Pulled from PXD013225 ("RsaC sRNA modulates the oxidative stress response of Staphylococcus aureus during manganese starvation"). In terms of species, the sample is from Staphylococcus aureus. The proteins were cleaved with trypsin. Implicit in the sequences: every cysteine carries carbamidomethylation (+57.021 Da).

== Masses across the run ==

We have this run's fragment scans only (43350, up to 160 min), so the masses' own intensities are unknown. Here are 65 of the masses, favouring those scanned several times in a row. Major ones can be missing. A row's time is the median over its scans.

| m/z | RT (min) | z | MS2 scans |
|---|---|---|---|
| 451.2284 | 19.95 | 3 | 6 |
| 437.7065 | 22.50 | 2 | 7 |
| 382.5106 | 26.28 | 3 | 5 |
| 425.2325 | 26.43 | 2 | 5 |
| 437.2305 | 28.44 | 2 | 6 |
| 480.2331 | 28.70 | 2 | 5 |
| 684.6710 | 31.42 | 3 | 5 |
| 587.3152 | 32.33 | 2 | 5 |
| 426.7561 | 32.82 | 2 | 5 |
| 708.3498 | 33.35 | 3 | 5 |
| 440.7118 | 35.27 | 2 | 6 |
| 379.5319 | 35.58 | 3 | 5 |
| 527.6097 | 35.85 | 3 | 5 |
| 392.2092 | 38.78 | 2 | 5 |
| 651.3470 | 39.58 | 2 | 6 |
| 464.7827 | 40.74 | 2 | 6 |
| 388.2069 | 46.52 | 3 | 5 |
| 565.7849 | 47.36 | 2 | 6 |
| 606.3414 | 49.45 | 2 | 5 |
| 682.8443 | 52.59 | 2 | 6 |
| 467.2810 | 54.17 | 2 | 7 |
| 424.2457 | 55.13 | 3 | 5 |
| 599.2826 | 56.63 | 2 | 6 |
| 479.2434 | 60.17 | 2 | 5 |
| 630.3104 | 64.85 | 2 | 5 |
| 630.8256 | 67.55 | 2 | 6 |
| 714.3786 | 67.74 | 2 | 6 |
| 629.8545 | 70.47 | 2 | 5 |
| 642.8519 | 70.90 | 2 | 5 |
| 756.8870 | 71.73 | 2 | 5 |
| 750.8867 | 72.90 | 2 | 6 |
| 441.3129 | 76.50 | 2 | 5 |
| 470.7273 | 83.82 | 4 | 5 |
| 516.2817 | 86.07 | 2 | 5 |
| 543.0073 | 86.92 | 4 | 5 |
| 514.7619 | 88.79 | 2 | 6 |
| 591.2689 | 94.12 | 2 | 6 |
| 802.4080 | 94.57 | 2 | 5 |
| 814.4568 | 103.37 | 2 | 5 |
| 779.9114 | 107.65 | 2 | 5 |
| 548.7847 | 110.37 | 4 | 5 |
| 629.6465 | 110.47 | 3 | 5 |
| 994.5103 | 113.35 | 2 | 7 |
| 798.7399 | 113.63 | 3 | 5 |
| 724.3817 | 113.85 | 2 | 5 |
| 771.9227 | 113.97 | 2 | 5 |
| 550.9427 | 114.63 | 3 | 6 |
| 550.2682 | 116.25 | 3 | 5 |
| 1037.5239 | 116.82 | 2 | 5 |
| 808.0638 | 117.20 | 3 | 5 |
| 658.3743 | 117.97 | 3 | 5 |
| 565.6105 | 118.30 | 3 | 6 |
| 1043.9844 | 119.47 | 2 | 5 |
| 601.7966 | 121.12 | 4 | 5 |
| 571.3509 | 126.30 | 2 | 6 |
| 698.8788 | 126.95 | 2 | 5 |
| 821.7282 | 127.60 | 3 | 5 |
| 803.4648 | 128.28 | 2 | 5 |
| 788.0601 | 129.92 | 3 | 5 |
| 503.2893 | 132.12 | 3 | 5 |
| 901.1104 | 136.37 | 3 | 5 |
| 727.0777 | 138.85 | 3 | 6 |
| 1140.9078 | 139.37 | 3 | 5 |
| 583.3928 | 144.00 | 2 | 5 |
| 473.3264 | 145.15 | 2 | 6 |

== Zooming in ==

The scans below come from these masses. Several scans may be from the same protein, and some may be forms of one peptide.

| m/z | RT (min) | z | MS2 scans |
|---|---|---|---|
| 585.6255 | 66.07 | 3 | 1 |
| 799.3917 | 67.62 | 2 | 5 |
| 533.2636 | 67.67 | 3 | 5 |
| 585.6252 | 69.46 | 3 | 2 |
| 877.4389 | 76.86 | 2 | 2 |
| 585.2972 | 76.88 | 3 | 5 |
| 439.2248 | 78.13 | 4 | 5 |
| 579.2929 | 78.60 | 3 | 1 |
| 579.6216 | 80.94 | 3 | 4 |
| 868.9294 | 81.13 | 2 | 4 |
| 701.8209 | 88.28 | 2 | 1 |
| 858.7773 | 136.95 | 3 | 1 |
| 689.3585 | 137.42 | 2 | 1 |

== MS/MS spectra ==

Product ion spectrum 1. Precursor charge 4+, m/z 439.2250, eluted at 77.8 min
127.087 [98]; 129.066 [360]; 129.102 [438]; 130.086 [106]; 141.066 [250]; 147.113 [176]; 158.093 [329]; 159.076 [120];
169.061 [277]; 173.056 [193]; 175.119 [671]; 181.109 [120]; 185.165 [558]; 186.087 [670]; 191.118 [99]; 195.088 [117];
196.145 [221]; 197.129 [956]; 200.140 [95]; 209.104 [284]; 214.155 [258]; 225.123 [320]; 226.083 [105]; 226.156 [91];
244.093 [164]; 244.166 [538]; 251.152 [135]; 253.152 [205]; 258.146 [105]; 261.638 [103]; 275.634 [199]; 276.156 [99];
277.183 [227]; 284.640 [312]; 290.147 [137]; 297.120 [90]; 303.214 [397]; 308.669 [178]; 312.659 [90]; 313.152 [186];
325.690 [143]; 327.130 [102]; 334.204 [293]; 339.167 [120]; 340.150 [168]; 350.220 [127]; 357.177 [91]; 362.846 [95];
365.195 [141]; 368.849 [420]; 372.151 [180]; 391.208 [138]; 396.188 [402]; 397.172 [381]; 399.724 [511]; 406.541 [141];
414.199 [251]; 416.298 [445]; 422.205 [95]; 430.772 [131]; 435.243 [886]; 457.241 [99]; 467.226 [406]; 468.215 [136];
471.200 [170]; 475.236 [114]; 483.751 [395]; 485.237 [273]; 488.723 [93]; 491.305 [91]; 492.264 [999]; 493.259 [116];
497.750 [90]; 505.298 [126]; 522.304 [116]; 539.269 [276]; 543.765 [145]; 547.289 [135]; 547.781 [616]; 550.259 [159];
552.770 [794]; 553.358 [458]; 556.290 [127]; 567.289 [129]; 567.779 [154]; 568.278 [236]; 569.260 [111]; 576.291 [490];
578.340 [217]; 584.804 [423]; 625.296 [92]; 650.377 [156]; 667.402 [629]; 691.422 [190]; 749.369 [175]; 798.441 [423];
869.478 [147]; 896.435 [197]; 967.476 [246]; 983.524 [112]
Proposed sequence: QIDGATGQNAMNHIKR
Posterior probability: 0.99
From: Dihydrolipoyllysine-residue acetyltransferase component of pyruvate dehydrogenase complex (pdhC, Q59821)
Explained peaks: y1 = 175.119 | y2 = 303.214 | y3 = 416.298 | y4 = 553.358 | y4²⁺ = 277.183 | y5 = 667.402 | y5²⁺ = 334.204 | y6 = 798.441 | y6²⁺ = 399.724 | y7 = 869.478 | y7²⁺ = 435.243 | y8 = 983.524 | y8²⁺ = 492.264 | y9²⁺ = 556.290 | y10²⁺ = 584.804 | b3 = 357.177 | b4 = 414.199 | b5 = 485.237 | y1-NH3 = 158.093 | y3-NH3²⁺ = 200.140 | y5-NH3 = 650.377 | y5-NH3²⁺ = 325.690 | y6-NH3²⁺ = 391.208 | y8-NH3²⁺ = 483.751 | y9-NH3²⁺ = 547.781 | y10-NH3²⁺ = 576.291 | b2-NH3 = 225.123 | b3-H2O = 339.167 | b3-NH3 = 340.150 | b4-H2O = 396.188 | b4-NH3 = 397.172 | b5-H2O = 467.226 | b6-H2O = 568.278 | b6-NH3 = 569.260 | b7-H2O = 625.296 | a2 = 214.155 | a5 = 457.241 | internal GA = 129.066 | internal TG-H2O = 141.066 | internal TG = 159.076 | internal DG = 173.056 | internal GQ = 186.087 | internal DGA = 244.093 | internal HI = 251.152 | internal NHI = 365.195

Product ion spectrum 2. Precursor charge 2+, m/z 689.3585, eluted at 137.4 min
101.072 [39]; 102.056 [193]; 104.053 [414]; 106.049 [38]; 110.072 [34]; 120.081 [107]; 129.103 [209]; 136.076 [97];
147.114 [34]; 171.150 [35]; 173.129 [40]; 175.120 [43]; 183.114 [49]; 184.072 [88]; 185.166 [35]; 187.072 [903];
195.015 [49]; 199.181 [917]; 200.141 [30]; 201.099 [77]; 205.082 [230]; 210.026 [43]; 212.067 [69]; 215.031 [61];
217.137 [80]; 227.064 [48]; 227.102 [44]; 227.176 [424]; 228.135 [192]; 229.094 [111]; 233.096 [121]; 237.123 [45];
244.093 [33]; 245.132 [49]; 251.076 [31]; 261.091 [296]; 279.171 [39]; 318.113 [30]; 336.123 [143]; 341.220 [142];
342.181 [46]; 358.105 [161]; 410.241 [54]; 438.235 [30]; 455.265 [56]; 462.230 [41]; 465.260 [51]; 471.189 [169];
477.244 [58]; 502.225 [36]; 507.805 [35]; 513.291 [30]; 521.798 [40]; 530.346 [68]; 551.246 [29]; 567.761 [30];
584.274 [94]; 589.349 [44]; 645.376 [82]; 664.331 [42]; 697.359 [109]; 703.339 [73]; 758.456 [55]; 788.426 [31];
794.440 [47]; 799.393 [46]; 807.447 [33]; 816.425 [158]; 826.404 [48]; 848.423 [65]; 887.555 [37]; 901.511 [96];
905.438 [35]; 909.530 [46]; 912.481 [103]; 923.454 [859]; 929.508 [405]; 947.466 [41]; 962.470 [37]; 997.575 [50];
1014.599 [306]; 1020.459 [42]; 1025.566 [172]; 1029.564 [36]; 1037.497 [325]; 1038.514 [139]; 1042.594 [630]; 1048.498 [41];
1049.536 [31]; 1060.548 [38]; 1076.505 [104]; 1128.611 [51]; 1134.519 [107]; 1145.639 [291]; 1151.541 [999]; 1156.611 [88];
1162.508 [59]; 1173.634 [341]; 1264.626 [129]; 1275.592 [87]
Proposed sequence: unidentified

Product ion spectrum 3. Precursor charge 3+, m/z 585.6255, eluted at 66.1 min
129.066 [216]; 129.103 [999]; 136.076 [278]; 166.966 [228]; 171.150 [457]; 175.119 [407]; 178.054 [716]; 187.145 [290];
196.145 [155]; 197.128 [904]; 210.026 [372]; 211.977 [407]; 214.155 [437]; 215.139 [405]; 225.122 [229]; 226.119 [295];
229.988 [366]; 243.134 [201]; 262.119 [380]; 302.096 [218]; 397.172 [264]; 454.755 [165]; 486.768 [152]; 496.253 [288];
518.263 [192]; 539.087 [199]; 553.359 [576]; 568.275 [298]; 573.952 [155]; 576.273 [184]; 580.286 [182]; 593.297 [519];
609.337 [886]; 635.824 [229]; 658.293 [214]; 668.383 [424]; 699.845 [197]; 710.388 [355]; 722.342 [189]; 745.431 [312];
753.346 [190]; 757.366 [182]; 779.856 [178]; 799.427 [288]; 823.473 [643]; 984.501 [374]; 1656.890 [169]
Against scan 1, this peptide measures about 0.98 Da heavier. Shared peaks include scan 1's y1 and y4. Moved by the same mass: that scan's y5 to 668.383, y6 to 799.427, y8 to 984.501.
Proposed sequence: QIDGATGQNAMN[+0.9840]HIKR
Posterior probability: 0.99
From: Dihydrolipoyllysine-residue acetyltransferase component of pyruvate dehydrogenase complex (pdhC, Q59821)
Explained peaks: y1 = 175.119 | y4 = 553.359 | y5 = 668.383 | y6 = 799.427 | y8 = 984.501 | y11²⁺ = 635.824 | y13²⁺ = 699.845 | y14²⁺ = 757.366 | b2-NH3 = 225.122 | b4-NH3 = 397.172 | b6-H2O = 568.275 | b8-H2O = 753.346 | a2 = 214.155

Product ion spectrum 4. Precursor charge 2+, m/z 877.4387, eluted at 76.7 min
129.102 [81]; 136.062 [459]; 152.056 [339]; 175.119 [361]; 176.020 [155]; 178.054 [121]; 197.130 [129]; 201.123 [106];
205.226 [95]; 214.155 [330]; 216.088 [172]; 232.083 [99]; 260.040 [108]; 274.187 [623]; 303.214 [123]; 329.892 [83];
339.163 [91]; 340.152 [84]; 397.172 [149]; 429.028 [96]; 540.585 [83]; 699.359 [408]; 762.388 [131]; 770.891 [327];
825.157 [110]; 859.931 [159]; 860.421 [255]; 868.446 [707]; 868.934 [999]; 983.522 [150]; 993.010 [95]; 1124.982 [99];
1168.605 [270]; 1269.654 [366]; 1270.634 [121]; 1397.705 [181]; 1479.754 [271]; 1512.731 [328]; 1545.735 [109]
Same neutral mass as scan 1, at another charge. Recurring here: scan 1's y1, y2 and y8.
Proposed sequence: QIDGATGQNAMNHIKR
Posterior probability: 0.90
From: Dihydrolipoyllysine-residue acetyltransferase component of pyruvate dehydrogenase complex (pdhC, Q59821)
Explained peaks: y1 = 175.119 | y2 = 303.214 | y8 = 983.522 | y10 = 1168.605 | y11 = 1269.654 | y13 = 1397.705 | y13²⁺ = 699.359 | y14 = 1512.731 | b3-H2O = 339.163 | b3-NH3 = 340.152 | b4-NH3 = 397.172 | a2 = 214.155 | parent-H2O²⁺ = 868.446 | parent-NH3²⁺ = 868.934

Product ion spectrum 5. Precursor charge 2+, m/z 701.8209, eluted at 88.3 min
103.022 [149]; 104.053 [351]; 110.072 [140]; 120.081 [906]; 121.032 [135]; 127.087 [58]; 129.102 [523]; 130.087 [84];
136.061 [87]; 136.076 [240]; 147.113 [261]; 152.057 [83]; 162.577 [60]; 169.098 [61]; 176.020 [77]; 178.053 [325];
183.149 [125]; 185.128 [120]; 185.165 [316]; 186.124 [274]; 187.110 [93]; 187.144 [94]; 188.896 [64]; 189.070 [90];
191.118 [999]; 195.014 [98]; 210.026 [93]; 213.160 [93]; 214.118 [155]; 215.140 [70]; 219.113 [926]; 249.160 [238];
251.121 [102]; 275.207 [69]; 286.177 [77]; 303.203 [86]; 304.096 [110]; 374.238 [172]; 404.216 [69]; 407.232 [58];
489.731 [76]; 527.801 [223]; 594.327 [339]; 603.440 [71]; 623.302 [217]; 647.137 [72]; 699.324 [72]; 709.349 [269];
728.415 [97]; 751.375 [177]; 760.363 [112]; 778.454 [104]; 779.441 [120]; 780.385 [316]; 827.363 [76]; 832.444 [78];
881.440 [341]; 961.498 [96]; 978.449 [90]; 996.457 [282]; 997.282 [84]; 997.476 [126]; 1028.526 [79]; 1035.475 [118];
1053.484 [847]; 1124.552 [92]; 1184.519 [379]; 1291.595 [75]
Proposed sequence: AFMGDTADGYAGVK
Posterior probability: 0.99
From: 5'-3' exonuclease (ypcP, A0A4P7P5Q9)
Explained peaks: y1 = 147.113 | y3 = 303.203 | y4 = 374.238 | y6 = 594.327 | y7 = 709.349 | y8 = 780.385 | y9 = 881.440 | y10 = 996.457 | y11 = 1053.484 | y12 = 1184.519 | b2 = 219.113 | y1-H2O = 129.102 | y1-NH3 = 130.087 | y3-NH3 = 286.177 | y10-H2O = 978.449 | y10-H2O²⁺ = 489.731 | y11-H2O = 1035.475 | a2 = 191.118 | internal MG = 189.070 | internal MGD = 304.096 | imm(M) = 104.053 | imm(F) = 120.081 | imm(Y) = 136.076

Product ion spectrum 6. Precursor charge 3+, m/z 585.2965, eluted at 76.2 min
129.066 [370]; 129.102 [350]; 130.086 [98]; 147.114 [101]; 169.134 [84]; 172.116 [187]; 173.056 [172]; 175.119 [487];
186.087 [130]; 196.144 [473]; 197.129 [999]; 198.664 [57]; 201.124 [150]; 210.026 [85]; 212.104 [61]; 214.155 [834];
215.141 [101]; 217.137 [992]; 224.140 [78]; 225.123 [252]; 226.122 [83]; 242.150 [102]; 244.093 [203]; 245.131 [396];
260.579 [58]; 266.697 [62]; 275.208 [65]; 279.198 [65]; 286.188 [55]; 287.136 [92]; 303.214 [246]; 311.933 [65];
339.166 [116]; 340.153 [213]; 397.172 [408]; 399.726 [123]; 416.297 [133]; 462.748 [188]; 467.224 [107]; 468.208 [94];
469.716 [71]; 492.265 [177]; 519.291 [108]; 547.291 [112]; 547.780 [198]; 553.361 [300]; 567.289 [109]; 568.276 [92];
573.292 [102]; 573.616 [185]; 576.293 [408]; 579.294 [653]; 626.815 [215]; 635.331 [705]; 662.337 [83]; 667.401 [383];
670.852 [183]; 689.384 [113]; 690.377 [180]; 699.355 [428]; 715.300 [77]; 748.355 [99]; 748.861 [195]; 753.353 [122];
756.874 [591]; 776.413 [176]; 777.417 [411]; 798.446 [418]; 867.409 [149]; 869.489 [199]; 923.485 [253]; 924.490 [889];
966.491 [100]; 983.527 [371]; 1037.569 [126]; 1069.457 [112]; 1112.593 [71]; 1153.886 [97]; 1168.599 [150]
The same neutral mass as scan 1, in a different charge state, but 2 min earlier. Recurring here: that scan's y3, y4, y5, y6, y6²⁺, y7, y8 and y8²⁺.
Proposed sequence: QIDGATGQNAMNHIKR
Posterior probability: 0.99
From: Dihydrolipoyllysine-residue acetyltransferase component of pyruvate dehydrogenase complex (pdhC, Q59821)
Explained peaks: y1 = 175.119 | y2 = 303.214 | y3 = 416.297 | y4 = 553.361 | y5 = 667.401 | y6 = 798.446 | y6²⁺ = 399.726 | y7 = 869.489 | y8 = 983.527 | y8²⁺ = 492.265 | y10 = 1168.599 | y11²⁺ = 635.331 | y12²⁺ = 670.852 | y13²⁺ = 699.355 | y14²⁺ = 756.874 | b2 = 242.150 | y2-NH3 = 286.188 | y8-NH3 = 966.491 | y9-NH3²⁺ = 547.780 | y10-NH3²⁺ = 576.293 | y11-NH3²⁺ = 626.815 | y12-NH3²⁺ = 662.337 | y14-NH3²⁺ = 748.355 | b2-H2O = 224.140 | b2-NH3 = 225.123 | b3-H2O = 339.166 | b3-NH3 = 340.153 | b4-NH3 = 397.172 | b5-H2O = 467.224 | b5-NH3 = 468.208 | b6-H2O = 568.276 | b8-H2O = 753.353 | b9-H2O = 867.409 | b11-H2O = 1069.457 | a2 = 214.155 | parent-H2O³⁺ = 579.294 | internal GA = 129.066 | internal DG = 173.056 | internal GQ = 186.087 | internal DGA = 244.093 | internal TGQ = 287.136

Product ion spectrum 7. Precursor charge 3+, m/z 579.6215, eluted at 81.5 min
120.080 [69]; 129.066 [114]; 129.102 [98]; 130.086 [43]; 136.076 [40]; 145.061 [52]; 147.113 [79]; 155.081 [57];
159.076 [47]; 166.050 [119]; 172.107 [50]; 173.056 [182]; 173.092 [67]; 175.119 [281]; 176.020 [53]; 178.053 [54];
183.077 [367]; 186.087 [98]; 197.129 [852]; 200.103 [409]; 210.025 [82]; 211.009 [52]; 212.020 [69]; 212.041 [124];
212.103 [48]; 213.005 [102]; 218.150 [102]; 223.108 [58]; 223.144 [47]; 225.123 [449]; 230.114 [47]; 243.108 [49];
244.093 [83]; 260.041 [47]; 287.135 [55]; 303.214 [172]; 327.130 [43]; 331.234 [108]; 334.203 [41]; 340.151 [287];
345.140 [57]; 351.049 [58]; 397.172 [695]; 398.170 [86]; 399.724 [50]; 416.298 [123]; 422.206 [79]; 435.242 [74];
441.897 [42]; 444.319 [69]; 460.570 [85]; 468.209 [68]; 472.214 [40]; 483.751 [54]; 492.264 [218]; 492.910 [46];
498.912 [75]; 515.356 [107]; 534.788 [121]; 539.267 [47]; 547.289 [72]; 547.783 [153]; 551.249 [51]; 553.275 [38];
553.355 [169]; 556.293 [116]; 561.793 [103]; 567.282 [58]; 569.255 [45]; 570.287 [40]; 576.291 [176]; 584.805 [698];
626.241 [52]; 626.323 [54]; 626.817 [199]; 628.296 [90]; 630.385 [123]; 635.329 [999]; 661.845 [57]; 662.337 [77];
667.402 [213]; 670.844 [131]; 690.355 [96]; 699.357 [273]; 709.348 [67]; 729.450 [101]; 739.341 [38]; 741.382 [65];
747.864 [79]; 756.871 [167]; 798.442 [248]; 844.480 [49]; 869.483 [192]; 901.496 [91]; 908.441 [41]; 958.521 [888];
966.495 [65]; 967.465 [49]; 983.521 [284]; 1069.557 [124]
Compared with scan 4, the neutral mass is about 17.02 Da lighter. Shared peaks include scan 4's y1, y2, y8 and y13²⁺.
Proposed sequence: [-17.0265]-QIDGATGQNAMNHIKR
Posterior probability: 0.99
From: Dihydrolipoyllysine-residue acetyltransferase component of pyruvate dehydrogenase complex (pdhC, Q59821)
Explained peaks: y1 = 175.119 | y2 = 303.214 | y3 = 416.298 | y4 = 553.355 | y5 = 667.402 | y5²⁺ = 334.203 | y6 = 798.442 | y6²⁺ = 399.724 | y7 = 869.483 | y7²⁺ = 435.242 | y8 = 983.521 | y8²⁺ = 492.264 | y9²⁺ = 556.293 | y10²⁺ = 584.805 | y11²⁺ = 635.329 | y12²⁺ = 670.844 | y13²⁺ = 699.357 | y14²⁺ = 756.871 | b2 = 225.123 | b3 = 340.151 | b4 = 397.172 | b5 = 468.209 | b6 = 569.255 | y8-NH3 = 966.495 | y8-NH3²⁺ = 483.751 | y9-NH3²⁺ = 547.783 | y10-NH3²⁺ = 576.291 | y11-H2O²⁺ = 626.323 | y11-NH3²⁺ = 626.817 | y12-H2O²⁺ = 661.845 | y12-NH3²⁺ = 662.337 | y13-H2O²⁺ = 690.355 | y14-H2O²⁺ = 747.864 | b6-H2O = 551.249 | a2 = 197.129 | internal GA = 129.066 | internal DG-CO = 145.061 | internal AT-H2O = 155.081 | internal TG = 159.076 | internal DG = 173.056 | internal AT = 173.092 | internal GQ = 186.087 | internal GAT-H2O = 212.103 | internal GAT = 230.114 | internal QN = 243.108 | internal DGA = 244.093 | internal TGQ = 287.135 | internal DGAT = 345.140

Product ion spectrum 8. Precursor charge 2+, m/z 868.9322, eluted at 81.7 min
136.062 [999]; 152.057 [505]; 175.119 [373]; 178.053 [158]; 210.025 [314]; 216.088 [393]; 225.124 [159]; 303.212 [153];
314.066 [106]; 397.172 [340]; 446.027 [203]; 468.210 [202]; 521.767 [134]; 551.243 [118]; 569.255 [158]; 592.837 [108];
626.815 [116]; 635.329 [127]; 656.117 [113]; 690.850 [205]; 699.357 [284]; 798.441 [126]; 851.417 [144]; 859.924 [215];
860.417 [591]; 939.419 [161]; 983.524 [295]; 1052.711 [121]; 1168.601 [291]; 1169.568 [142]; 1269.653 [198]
The same neutral mass as scan 7, in a different charge state and at about the same time. The peaks in common include scan 7's b5, b6, y1, y2, y6, y8, y11²⁺ and y13²⁺.
Proposed sequence: [-17.0265]-QIDGATGQNAMNHIKR
Posterior probability: 0.99
From: Dihydrolipoyllysine-residue acetyltransferase component of pyruvate dehydrogenase complex (pdhC, Q59821)
Explained peaks: y1 = 175.119 | y2 = 303.212 | y6 = 798.441 | y8 = 983.524 | y10 = 1168.601 | y11 = 1269.653 | y11²⁺ = 635.329 | y13²⁺ = 699.357 | b2 = 225.124 | b4 = 397.172 | b5 = 468.210 | b6 = 569.255 | b10 = 939.419 | y11-NH3²⁺ = 626.815 | y13-NH3²⁺ = 690.850 | b6-H2O = 551.243 | parent-H2O²⁺ = 859.924 | parent-NH3²⁺ = 860.417

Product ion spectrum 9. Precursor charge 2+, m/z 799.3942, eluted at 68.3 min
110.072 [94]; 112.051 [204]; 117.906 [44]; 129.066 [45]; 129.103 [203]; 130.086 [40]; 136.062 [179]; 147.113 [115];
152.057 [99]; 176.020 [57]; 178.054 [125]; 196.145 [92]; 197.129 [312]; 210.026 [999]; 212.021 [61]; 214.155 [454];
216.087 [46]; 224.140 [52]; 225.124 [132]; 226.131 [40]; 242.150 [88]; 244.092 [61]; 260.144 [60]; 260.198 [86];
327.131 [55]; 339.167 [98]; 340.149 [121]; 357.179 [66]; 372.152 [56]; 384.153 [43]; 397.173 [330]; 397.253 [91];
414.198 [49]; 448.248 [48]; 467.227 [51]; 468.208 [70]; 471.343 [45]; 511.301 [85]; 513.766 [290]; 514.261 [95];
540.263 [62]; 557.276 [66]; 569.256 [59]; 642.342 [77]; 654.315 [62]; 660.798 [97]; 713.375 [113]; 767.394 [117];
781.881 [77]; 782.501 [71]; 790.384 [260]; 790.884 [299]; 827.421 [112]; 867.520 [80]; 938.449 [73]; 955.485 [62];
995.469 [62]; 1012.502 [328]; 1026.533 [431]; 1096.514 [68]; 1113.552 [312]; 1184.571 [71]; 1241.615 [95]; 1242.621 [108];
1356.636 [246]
Compared with scan 4, the neutral mass is about 156.09 Da lighter. Shifted by that mass: scan 4's y8 to 827.421 (y7 here), y10 to 1012.502 (y9 here), y11 to 1113.552 (y10 here), y13 to 1241.615 (y12 here), y14 to 1356.636 (y13 here).
Proposed sequence: QIDGATGQNAMNHIK
Posterior probability: 0.99
From: Dihydrolipoyllysine-residue acetyltransferase component of pyruvate dehydrogenase complex (pdhC, Q59821)
Explained peaks: y1 = 147.113 | y2 = 260.198 | y3 = 397.253 | y4 = 511.301 | y5 = 642.342 | y6 = 713.375 | y7 = 827.421 | y8 = 955.485 | y9 = 1012.502 | y10 = 1113.552 | y10²⁺ = 557.276 | y11 = 1184.571 | y12 = 1241.615 | y13 = 1356.636 | b2 = 242.150 | b3 = 357.179 | b4 = 414.198 | y1-H2O = 129.103 | y1-NH3 = 130.086 | y9-NH3 = 995.469 | y10-NH3 = 1096.514 | b2-H2O = 224.140 | b2-NH3 = 225.124 | b3-H2O = 339.167 | b3-NH3 = 340.149 | b4-NH3 = 397.173 | b5-H2O = 467.227 | b5-NH3 = 468.208 | b6-NH3 = 569.256 | b10-H2O = 938.449 | b13-H2O²⁺ = 660.798 | a2 = 214.155 | parent-H2O²⁺ = 790.384 | parent-NH3²⁺ = 790.884 | internal GA = 129.066 | internal DGA = 244.092 | imm(H) = 110.072 | y12 M+1 = 1242.621

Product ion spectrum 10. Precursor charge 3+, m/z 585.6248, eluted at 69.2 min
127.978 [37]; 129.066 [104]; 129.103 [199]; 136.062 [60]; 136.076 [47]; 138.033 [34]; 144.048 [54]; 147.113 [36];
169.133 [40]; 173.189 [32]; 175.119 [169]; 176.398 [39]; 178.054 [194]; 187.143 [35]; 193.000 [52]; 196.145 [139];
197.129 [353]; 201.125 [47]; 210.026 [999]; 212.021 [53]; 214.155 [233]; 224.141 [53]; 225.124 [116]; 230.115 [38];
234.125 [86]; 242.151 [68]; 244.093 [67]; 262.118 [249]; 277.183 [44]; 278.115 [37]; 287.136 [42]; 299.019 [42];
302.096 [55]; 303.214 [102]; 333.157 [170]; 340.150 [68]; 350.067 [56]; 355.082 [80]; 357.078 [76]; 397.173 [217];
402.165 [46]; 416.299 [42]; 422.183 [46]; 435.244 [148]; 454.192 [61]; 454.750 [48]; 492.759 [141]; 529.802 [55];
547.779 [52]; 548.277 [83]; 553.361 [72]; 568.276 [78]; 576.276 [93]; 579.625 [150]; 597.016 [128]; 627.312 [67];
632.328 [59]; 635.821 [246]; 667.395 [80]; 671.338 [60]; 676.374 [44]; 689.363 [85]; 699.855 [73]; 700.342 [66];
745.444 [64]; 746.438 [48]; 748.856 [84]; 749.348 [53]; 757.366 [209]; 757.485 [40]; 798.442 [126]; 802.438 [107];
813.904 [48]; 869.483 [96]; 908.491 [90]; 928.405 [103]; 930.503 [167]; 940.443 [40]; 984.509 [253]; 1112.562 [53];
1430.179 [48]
Same precursor as scan 3, but 3 min later. A modification may sit on another residue here, which would move the fragments between the two sites. The peaks in common include scan 3's y1, y4, y8, y11²⁺, y13²⁺ and y14²⁺.
Proposed sequence: QIDGATGQN[+0.9840]AMNHIKR
Posterior probability: 0.99
From: Dihydrolipoyllysine-residue acetyltransferase component of pyruvate dehydrogenase complex (pdhC, Q59821)
Explained peaks: y1 = 175.119 | y2 = 303.214 | y3 = 416.299 | y4 = 553.361 | y4²⁺ = 277.183 | y5 = 667.395 | y6 = 798.442 | y7 = 869.483 | y7²⁺ = 435.244 | y8 = 984.509 | y8²⁺ = 492.759 | y9 = 1112.562 | y11²⁺ = 635.821 | y12²⁺ = 671.338 | y13²⁺ = 699.855 | y14²⁺ = 757.366 | y15²⁺ = 813.904 | b2 = 242.151 | y9-NH3²⁺ = 548.277 | y11-NH3²⁺ = 627.312 | y14-NH3²⁺ = 748.856 | b2-H2O = 224.141 | b2-NH3 = 225.124 | b3-NH3 = 340.150 | b4-NH3 = 397.173 | b6-H2O = 568.276 | a2 = 214.155 | parent-H2O³⁺ = 579.625 | internal GAT = 230.115 | internal DGA = 244.093 | internal TGQ = 287.136 | internal TGQN[+0.9840] = 402.165 | internal AMNH = 454.192

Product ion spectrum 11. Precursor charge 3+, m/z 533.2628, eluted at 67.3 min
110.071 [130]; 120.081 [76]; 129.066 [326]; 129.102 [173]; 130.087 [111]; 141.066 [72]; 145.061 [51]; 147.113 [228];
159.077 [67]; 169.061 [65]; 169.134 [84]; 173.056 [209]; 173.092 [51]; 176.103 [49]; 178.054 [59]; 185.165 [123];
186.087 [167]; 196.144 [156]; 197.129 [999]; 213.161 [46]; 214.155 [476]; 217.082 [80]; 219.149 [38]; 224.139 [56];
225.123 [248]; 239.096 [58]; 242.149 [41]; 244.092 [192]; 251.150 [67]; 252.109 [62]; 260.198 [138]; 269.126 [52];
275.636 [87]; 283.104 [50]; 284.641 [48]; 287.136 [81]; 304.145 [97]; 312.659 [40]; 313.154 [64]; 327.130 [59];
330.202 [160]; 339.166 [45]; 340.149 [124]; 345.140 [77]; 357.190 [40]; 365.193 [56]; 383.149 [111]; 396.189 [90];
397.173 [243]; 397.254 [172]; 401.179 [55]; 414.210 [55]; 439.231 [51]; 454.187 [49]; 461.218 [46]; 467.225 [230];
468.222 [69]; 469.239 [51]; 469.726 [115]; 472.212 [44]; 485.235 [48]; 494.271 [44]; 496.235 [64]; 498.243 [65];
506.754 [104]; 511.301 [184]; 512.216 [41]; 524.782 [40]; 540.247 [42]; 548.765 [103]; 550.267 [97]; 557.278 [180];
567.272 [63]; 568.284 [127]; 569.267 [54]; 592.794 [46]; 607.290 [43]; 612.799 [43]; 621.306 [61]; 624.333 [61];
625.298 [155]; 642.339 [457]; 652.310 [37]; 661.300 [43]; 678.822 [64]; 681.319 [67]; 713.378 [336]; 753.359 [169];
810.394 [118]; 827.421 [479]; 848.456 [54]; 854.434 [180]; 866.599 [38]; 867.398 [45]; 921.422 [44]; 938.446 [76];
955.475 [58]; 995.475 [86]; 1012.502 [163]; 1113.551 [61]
Same neutral mass as scan 9, in a different charge state. Recurring here: that scan's y4, y5, y6, y7, y8, y9, y10 and y10²⁺.
Proposed sequence: QIDGATGQNAMNHIK
Posterior probability: 0.99
From: Dihydrolipoyllysine-residue acetyltransferase component of pyruvate dehydrogenase complex (pdhC, Q59821)
Explained peaks: y1 = 147.113 | y2 = 260.198 | y3 = 397.254 | y4 = 511.301 | y5 = 642.339 | y6 = 713.378 | y6²⁺ = 357.190 | y7 = 827.421 | y7²⁺ = 414.210 | y8 = 955.475 | y9 = 1012.502 | y9²⁺ = 506.754 | y10 = 1113.551 | y10²⁺ = 557.278 | y11²⁺ = 592.794 | y12²⁺ = 621.306 | y13²⁺ = 678.822 | b2 = 242.149 | b5 = 485.235 | y1-H2O = 129.102 | y1-NH3 = 130.087 | y4-NH3 = 494.271 | y5-NH3²⁺ = 313.154 | y7-NH3 = 810.394 | y8-NH3²⁺ = 469.726 | y9-NH3 = 995.475 | y9-NH3²⁺ = 498.243 | y10-NH3²⁺ = 548.765 | y12-NH3²⁺ = 612.799 | b2-H2O = 224.139 | b2-NH3 = 225.123 | b3-H2O = 339.166 | b3-NH3 = 340.149 | b4-H2O = 396.189 | b4-NH3 = 397.173 | b5-H2O = 467.225 | b7-H2O = 625.298 | b8-H2O = 753.359 | b9-H2O = 867.398 | b10-H2O = 938.446 | a2 = 214.155 | internal GA = 129.066 | internal TG-H2O = 141.066 | internal DG-CO = 145.061 | internal TG = 159.077 | internal DG = 173.056 | internal AT = 173.092 | internal GQ = 186.087 | internal DGA = 244.092 | internal HI = 251.150 | internal NH = 252.109 | internal TGQ-H2O = 269.126 | internal TGQ = 287.136 | internal DGAT = 345.140 | internal NHI = 365.193 | internal MNH = 383.149 | internal TGQN = 401.179 | internal AMNH = 454.187 | internal MNHI = 496.235 | imm(H) = 110.071

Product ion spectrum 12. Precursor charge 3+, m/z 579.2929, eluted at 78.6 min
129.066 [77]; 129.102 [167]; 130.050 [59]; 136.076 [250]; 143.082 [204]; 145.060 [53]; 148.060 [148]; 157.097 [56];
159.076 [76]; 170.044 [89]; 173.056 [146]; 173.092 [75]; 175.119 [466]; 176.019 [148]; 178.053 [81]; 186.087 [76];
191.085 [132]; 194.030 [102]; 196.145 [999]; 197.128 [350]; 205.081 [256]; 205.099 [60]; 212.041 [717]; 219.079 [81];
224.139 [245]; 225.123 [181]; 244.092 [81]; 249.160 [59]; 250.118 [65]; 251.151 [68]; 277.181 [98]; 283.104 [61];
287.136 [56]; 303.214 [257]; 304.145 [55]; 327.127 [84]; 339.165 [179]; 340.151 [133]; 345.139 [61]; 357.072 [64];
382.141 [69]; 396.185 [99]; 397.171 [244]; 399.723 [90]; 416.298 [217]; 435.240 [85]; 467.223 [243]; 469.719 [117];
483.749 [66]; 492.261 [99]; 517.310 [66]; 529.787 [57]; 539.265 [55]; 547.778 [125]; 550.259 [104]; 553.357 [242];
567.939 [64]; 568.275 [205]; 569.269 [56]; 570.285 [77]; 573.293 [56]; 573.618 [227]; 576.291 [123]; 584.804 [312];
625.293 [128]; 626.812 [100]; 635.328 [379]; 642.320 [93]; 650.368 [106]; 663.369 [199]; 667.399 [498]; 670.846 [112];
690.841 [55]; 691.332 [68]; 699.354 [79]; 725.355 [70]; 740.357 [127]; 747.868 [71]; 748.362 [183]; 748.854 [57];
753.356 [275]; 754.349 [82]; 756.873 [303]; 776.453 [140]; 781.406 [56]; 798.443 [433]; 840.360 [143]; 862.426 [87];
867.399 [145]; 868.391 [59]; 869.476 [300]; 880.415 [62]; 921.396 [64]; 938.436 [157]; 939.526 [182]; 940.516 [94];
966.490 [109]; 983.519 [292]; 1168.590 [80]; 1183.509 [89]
Against scan 4, the neutral mass is about 18.01 Da lighter. The peaks in common include scan 4's y1, y2, y8, y10 and y13²⁺.
Proposed sequence: QID[-18.0106]GATGQNAMNHIKR
Posterior probability: 0.85
From: Dihydrolipoyllysine-residue acetyltransferase component of pyruvate dehydrogenase complex (pdhC, Q59821)
Explained peaks: y1 = 175.119 | y2 = 303.214 | y3 = 416.298 | y4 = 553.357 | y4²⁺ = 277.181 | y5 = 667.399 | y6 = 798.443 | y6²⁺ = 399.723 | y7 = 869.476 | y7²⁺ = 435.240 | y8 = 983.519 | y8²⁺ = 492.261 | y10 = 1168.590 | y10²⁺ = 584.804 | y11²⁺ = 635.328 | y12²⁺ = 670.846 | y13²⁺ = 699.354 | y14²⁺ = 747.868 | b3 = 339.165 | b4 = 396.185 | b5 = 467.223 | b6 = 568.275 | b7 = 625.293 | b8 = 753.356 | b9 = 867.399 | b10 = 938.436 | b12 = 1183.509 | y5-NH3 = 650.368 | y6-NH3 = 781.406 | y8-NH3 = 966.490 | y8-NH3²⁺ = 483.749 | y9-NH3²⁺ = 547.778 | y10-NH3²⁺ = 576.291 | y11-NH3²⁺ = 626.812 | y13-NH3²⁺ = 690.841 | b2-H2O = 224.139 | b2-NH3 = 225.123 | b6-H2O = 550.259 | b10-NH3 = 921.396 | a8 = 725.355 | parent-H2O³⁺ = 573.293 | parent-NH3³⁺ = 573.618 | internal GA = 129.066 | internal TG = 159.076 | internal AT = 173.092 | internal GQ = 186.087 | internal HI = 251.151 | internal TGQ = 287.136 | internal D[-18.0106]GAT = 327.127

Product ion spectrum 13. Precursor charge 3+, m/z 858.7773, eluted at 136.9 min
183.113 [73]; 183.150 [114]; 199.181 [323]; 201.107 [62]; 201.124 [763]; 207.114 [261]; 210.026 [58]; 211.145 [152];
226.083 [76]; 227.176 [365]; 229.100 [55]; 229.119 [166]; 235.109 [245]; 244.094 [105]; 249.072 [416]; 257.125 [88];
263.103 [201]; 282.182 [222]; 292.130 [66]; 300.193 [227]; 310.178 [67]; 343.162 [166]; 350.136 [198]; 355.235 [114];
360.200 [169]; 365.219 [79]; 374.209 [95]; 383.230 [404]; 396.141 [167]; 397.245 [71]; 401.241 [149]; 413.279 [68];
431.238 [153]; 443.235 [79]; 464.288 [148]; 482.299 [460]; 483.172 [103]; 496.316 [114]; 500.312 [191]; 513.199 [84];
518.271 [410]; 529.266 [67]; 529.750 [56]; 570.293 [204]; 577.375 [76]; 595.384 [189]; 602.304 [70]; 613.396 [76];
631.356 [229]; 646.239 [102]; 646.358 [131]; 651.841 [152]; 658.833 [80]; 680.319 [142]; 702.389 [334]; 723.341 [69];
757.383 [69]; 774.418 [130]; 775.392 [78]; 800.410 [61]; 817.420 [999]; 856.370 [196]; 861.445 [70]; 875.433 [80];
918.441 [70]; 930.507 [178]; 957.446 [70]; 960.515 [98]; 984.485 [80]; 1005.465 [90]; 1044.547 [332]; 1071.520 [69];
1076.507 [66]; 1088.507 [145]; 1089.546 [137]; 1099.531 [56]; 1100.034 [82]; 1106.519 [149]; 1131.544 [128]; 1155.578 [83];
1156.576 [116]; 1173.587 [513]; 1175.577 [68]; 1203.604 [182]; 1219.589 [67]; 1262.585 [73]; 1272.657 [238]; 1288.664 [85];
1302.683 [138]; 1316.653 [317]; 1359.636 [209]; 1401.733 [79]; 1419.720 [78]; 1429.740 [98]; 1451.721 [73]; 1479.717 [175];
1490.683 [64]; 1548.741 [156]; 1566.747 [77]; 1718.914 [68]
Proposed sequence: LIQQYQSVENVVENIDALSAGQR
Posterior probability: 0.99
From: 5'-3' exonuclease (ypcP, A0A4P7P5Q9)
Explained peaks: y3 = 360.200 | y4 = 431.238 | y5 = 518.271 | y6 = 631.356 | y7 = 702.389 | y8 = 817.420 | y9 = 930.507 | y10 = 1044.547 | y11 = 1173.587 | y12 = 1272.657 | b2 = 227.176 | b3 = 355.235 | b5 = 646.358 | b6 = 774.418 | b7 = 861.445 | b8 = 960.515 | b10 = 1203.604 | b11 = 1302.683 | b12 = 1401.733 | y11-H2O = 1155.578 | b6-NH3 = 757.383 | a2 = 199.181 | internal AGQ = 257.125 | internal VEN = 343.162 | y11-H2O M+1 = 1156.576

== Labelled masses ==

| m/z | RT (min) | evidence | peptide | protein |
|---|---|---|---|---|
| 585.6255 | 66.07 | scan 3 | QIDGATGQNAMN[+0.9840]HIKR | pdhC |
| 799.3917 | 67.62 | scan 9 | QIDGATGQNAMNHIK | pdhC |
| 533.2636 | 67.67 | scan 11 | QIDGATGQNAMNHIK | pdhC |
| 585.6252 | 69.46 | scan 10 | QIDGATGQN[+0.9840]AMNHIKR | pdhC |
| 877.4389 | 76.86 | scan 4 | QIDGATGQNAMNHIKR | pdhC |
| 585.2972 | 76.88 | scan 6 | QIDGATGQNAMNHIKR | pdhC |
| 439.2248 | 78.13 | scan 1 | QIDGATGQNAMNHIKR | pdhC |
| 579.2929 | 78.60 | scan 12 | QID[-18.0106]GATGQNAMNHIKR | pdhC |
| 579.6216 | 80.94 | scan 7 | [-17.0265]-QIDGATGQNAMNHIKR | pdhC |
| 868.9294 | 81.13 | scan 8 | [-17.0265]-QIDGATGQNAMNHIKR | pdhC |
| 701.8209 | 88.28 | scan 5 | AFMGDTADGYAGVK | ypcP |
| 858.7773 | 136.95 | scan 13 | LIQQYQSVENVVENIDALSAGQR | ypcP |
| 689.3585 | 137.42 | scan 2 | no label | - |

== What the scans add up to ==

- Scans 1, 3, 4, 6, 7, 8, 9, 10, 11 and 12: 2 peptides of Dihydrolipoyllysine-residue acetyltransferase component of pyruvate dehydrogenase complex (pdhC, Q59821). These scans cover residues 403-418 of its 430 residues.
- Scans 5 and 13: 2 peptides of 5'-3' exonuclease (ypcP, A0A4P7P5Q9). These scans cover residues 184-197 and 207-229 of its 292 residues.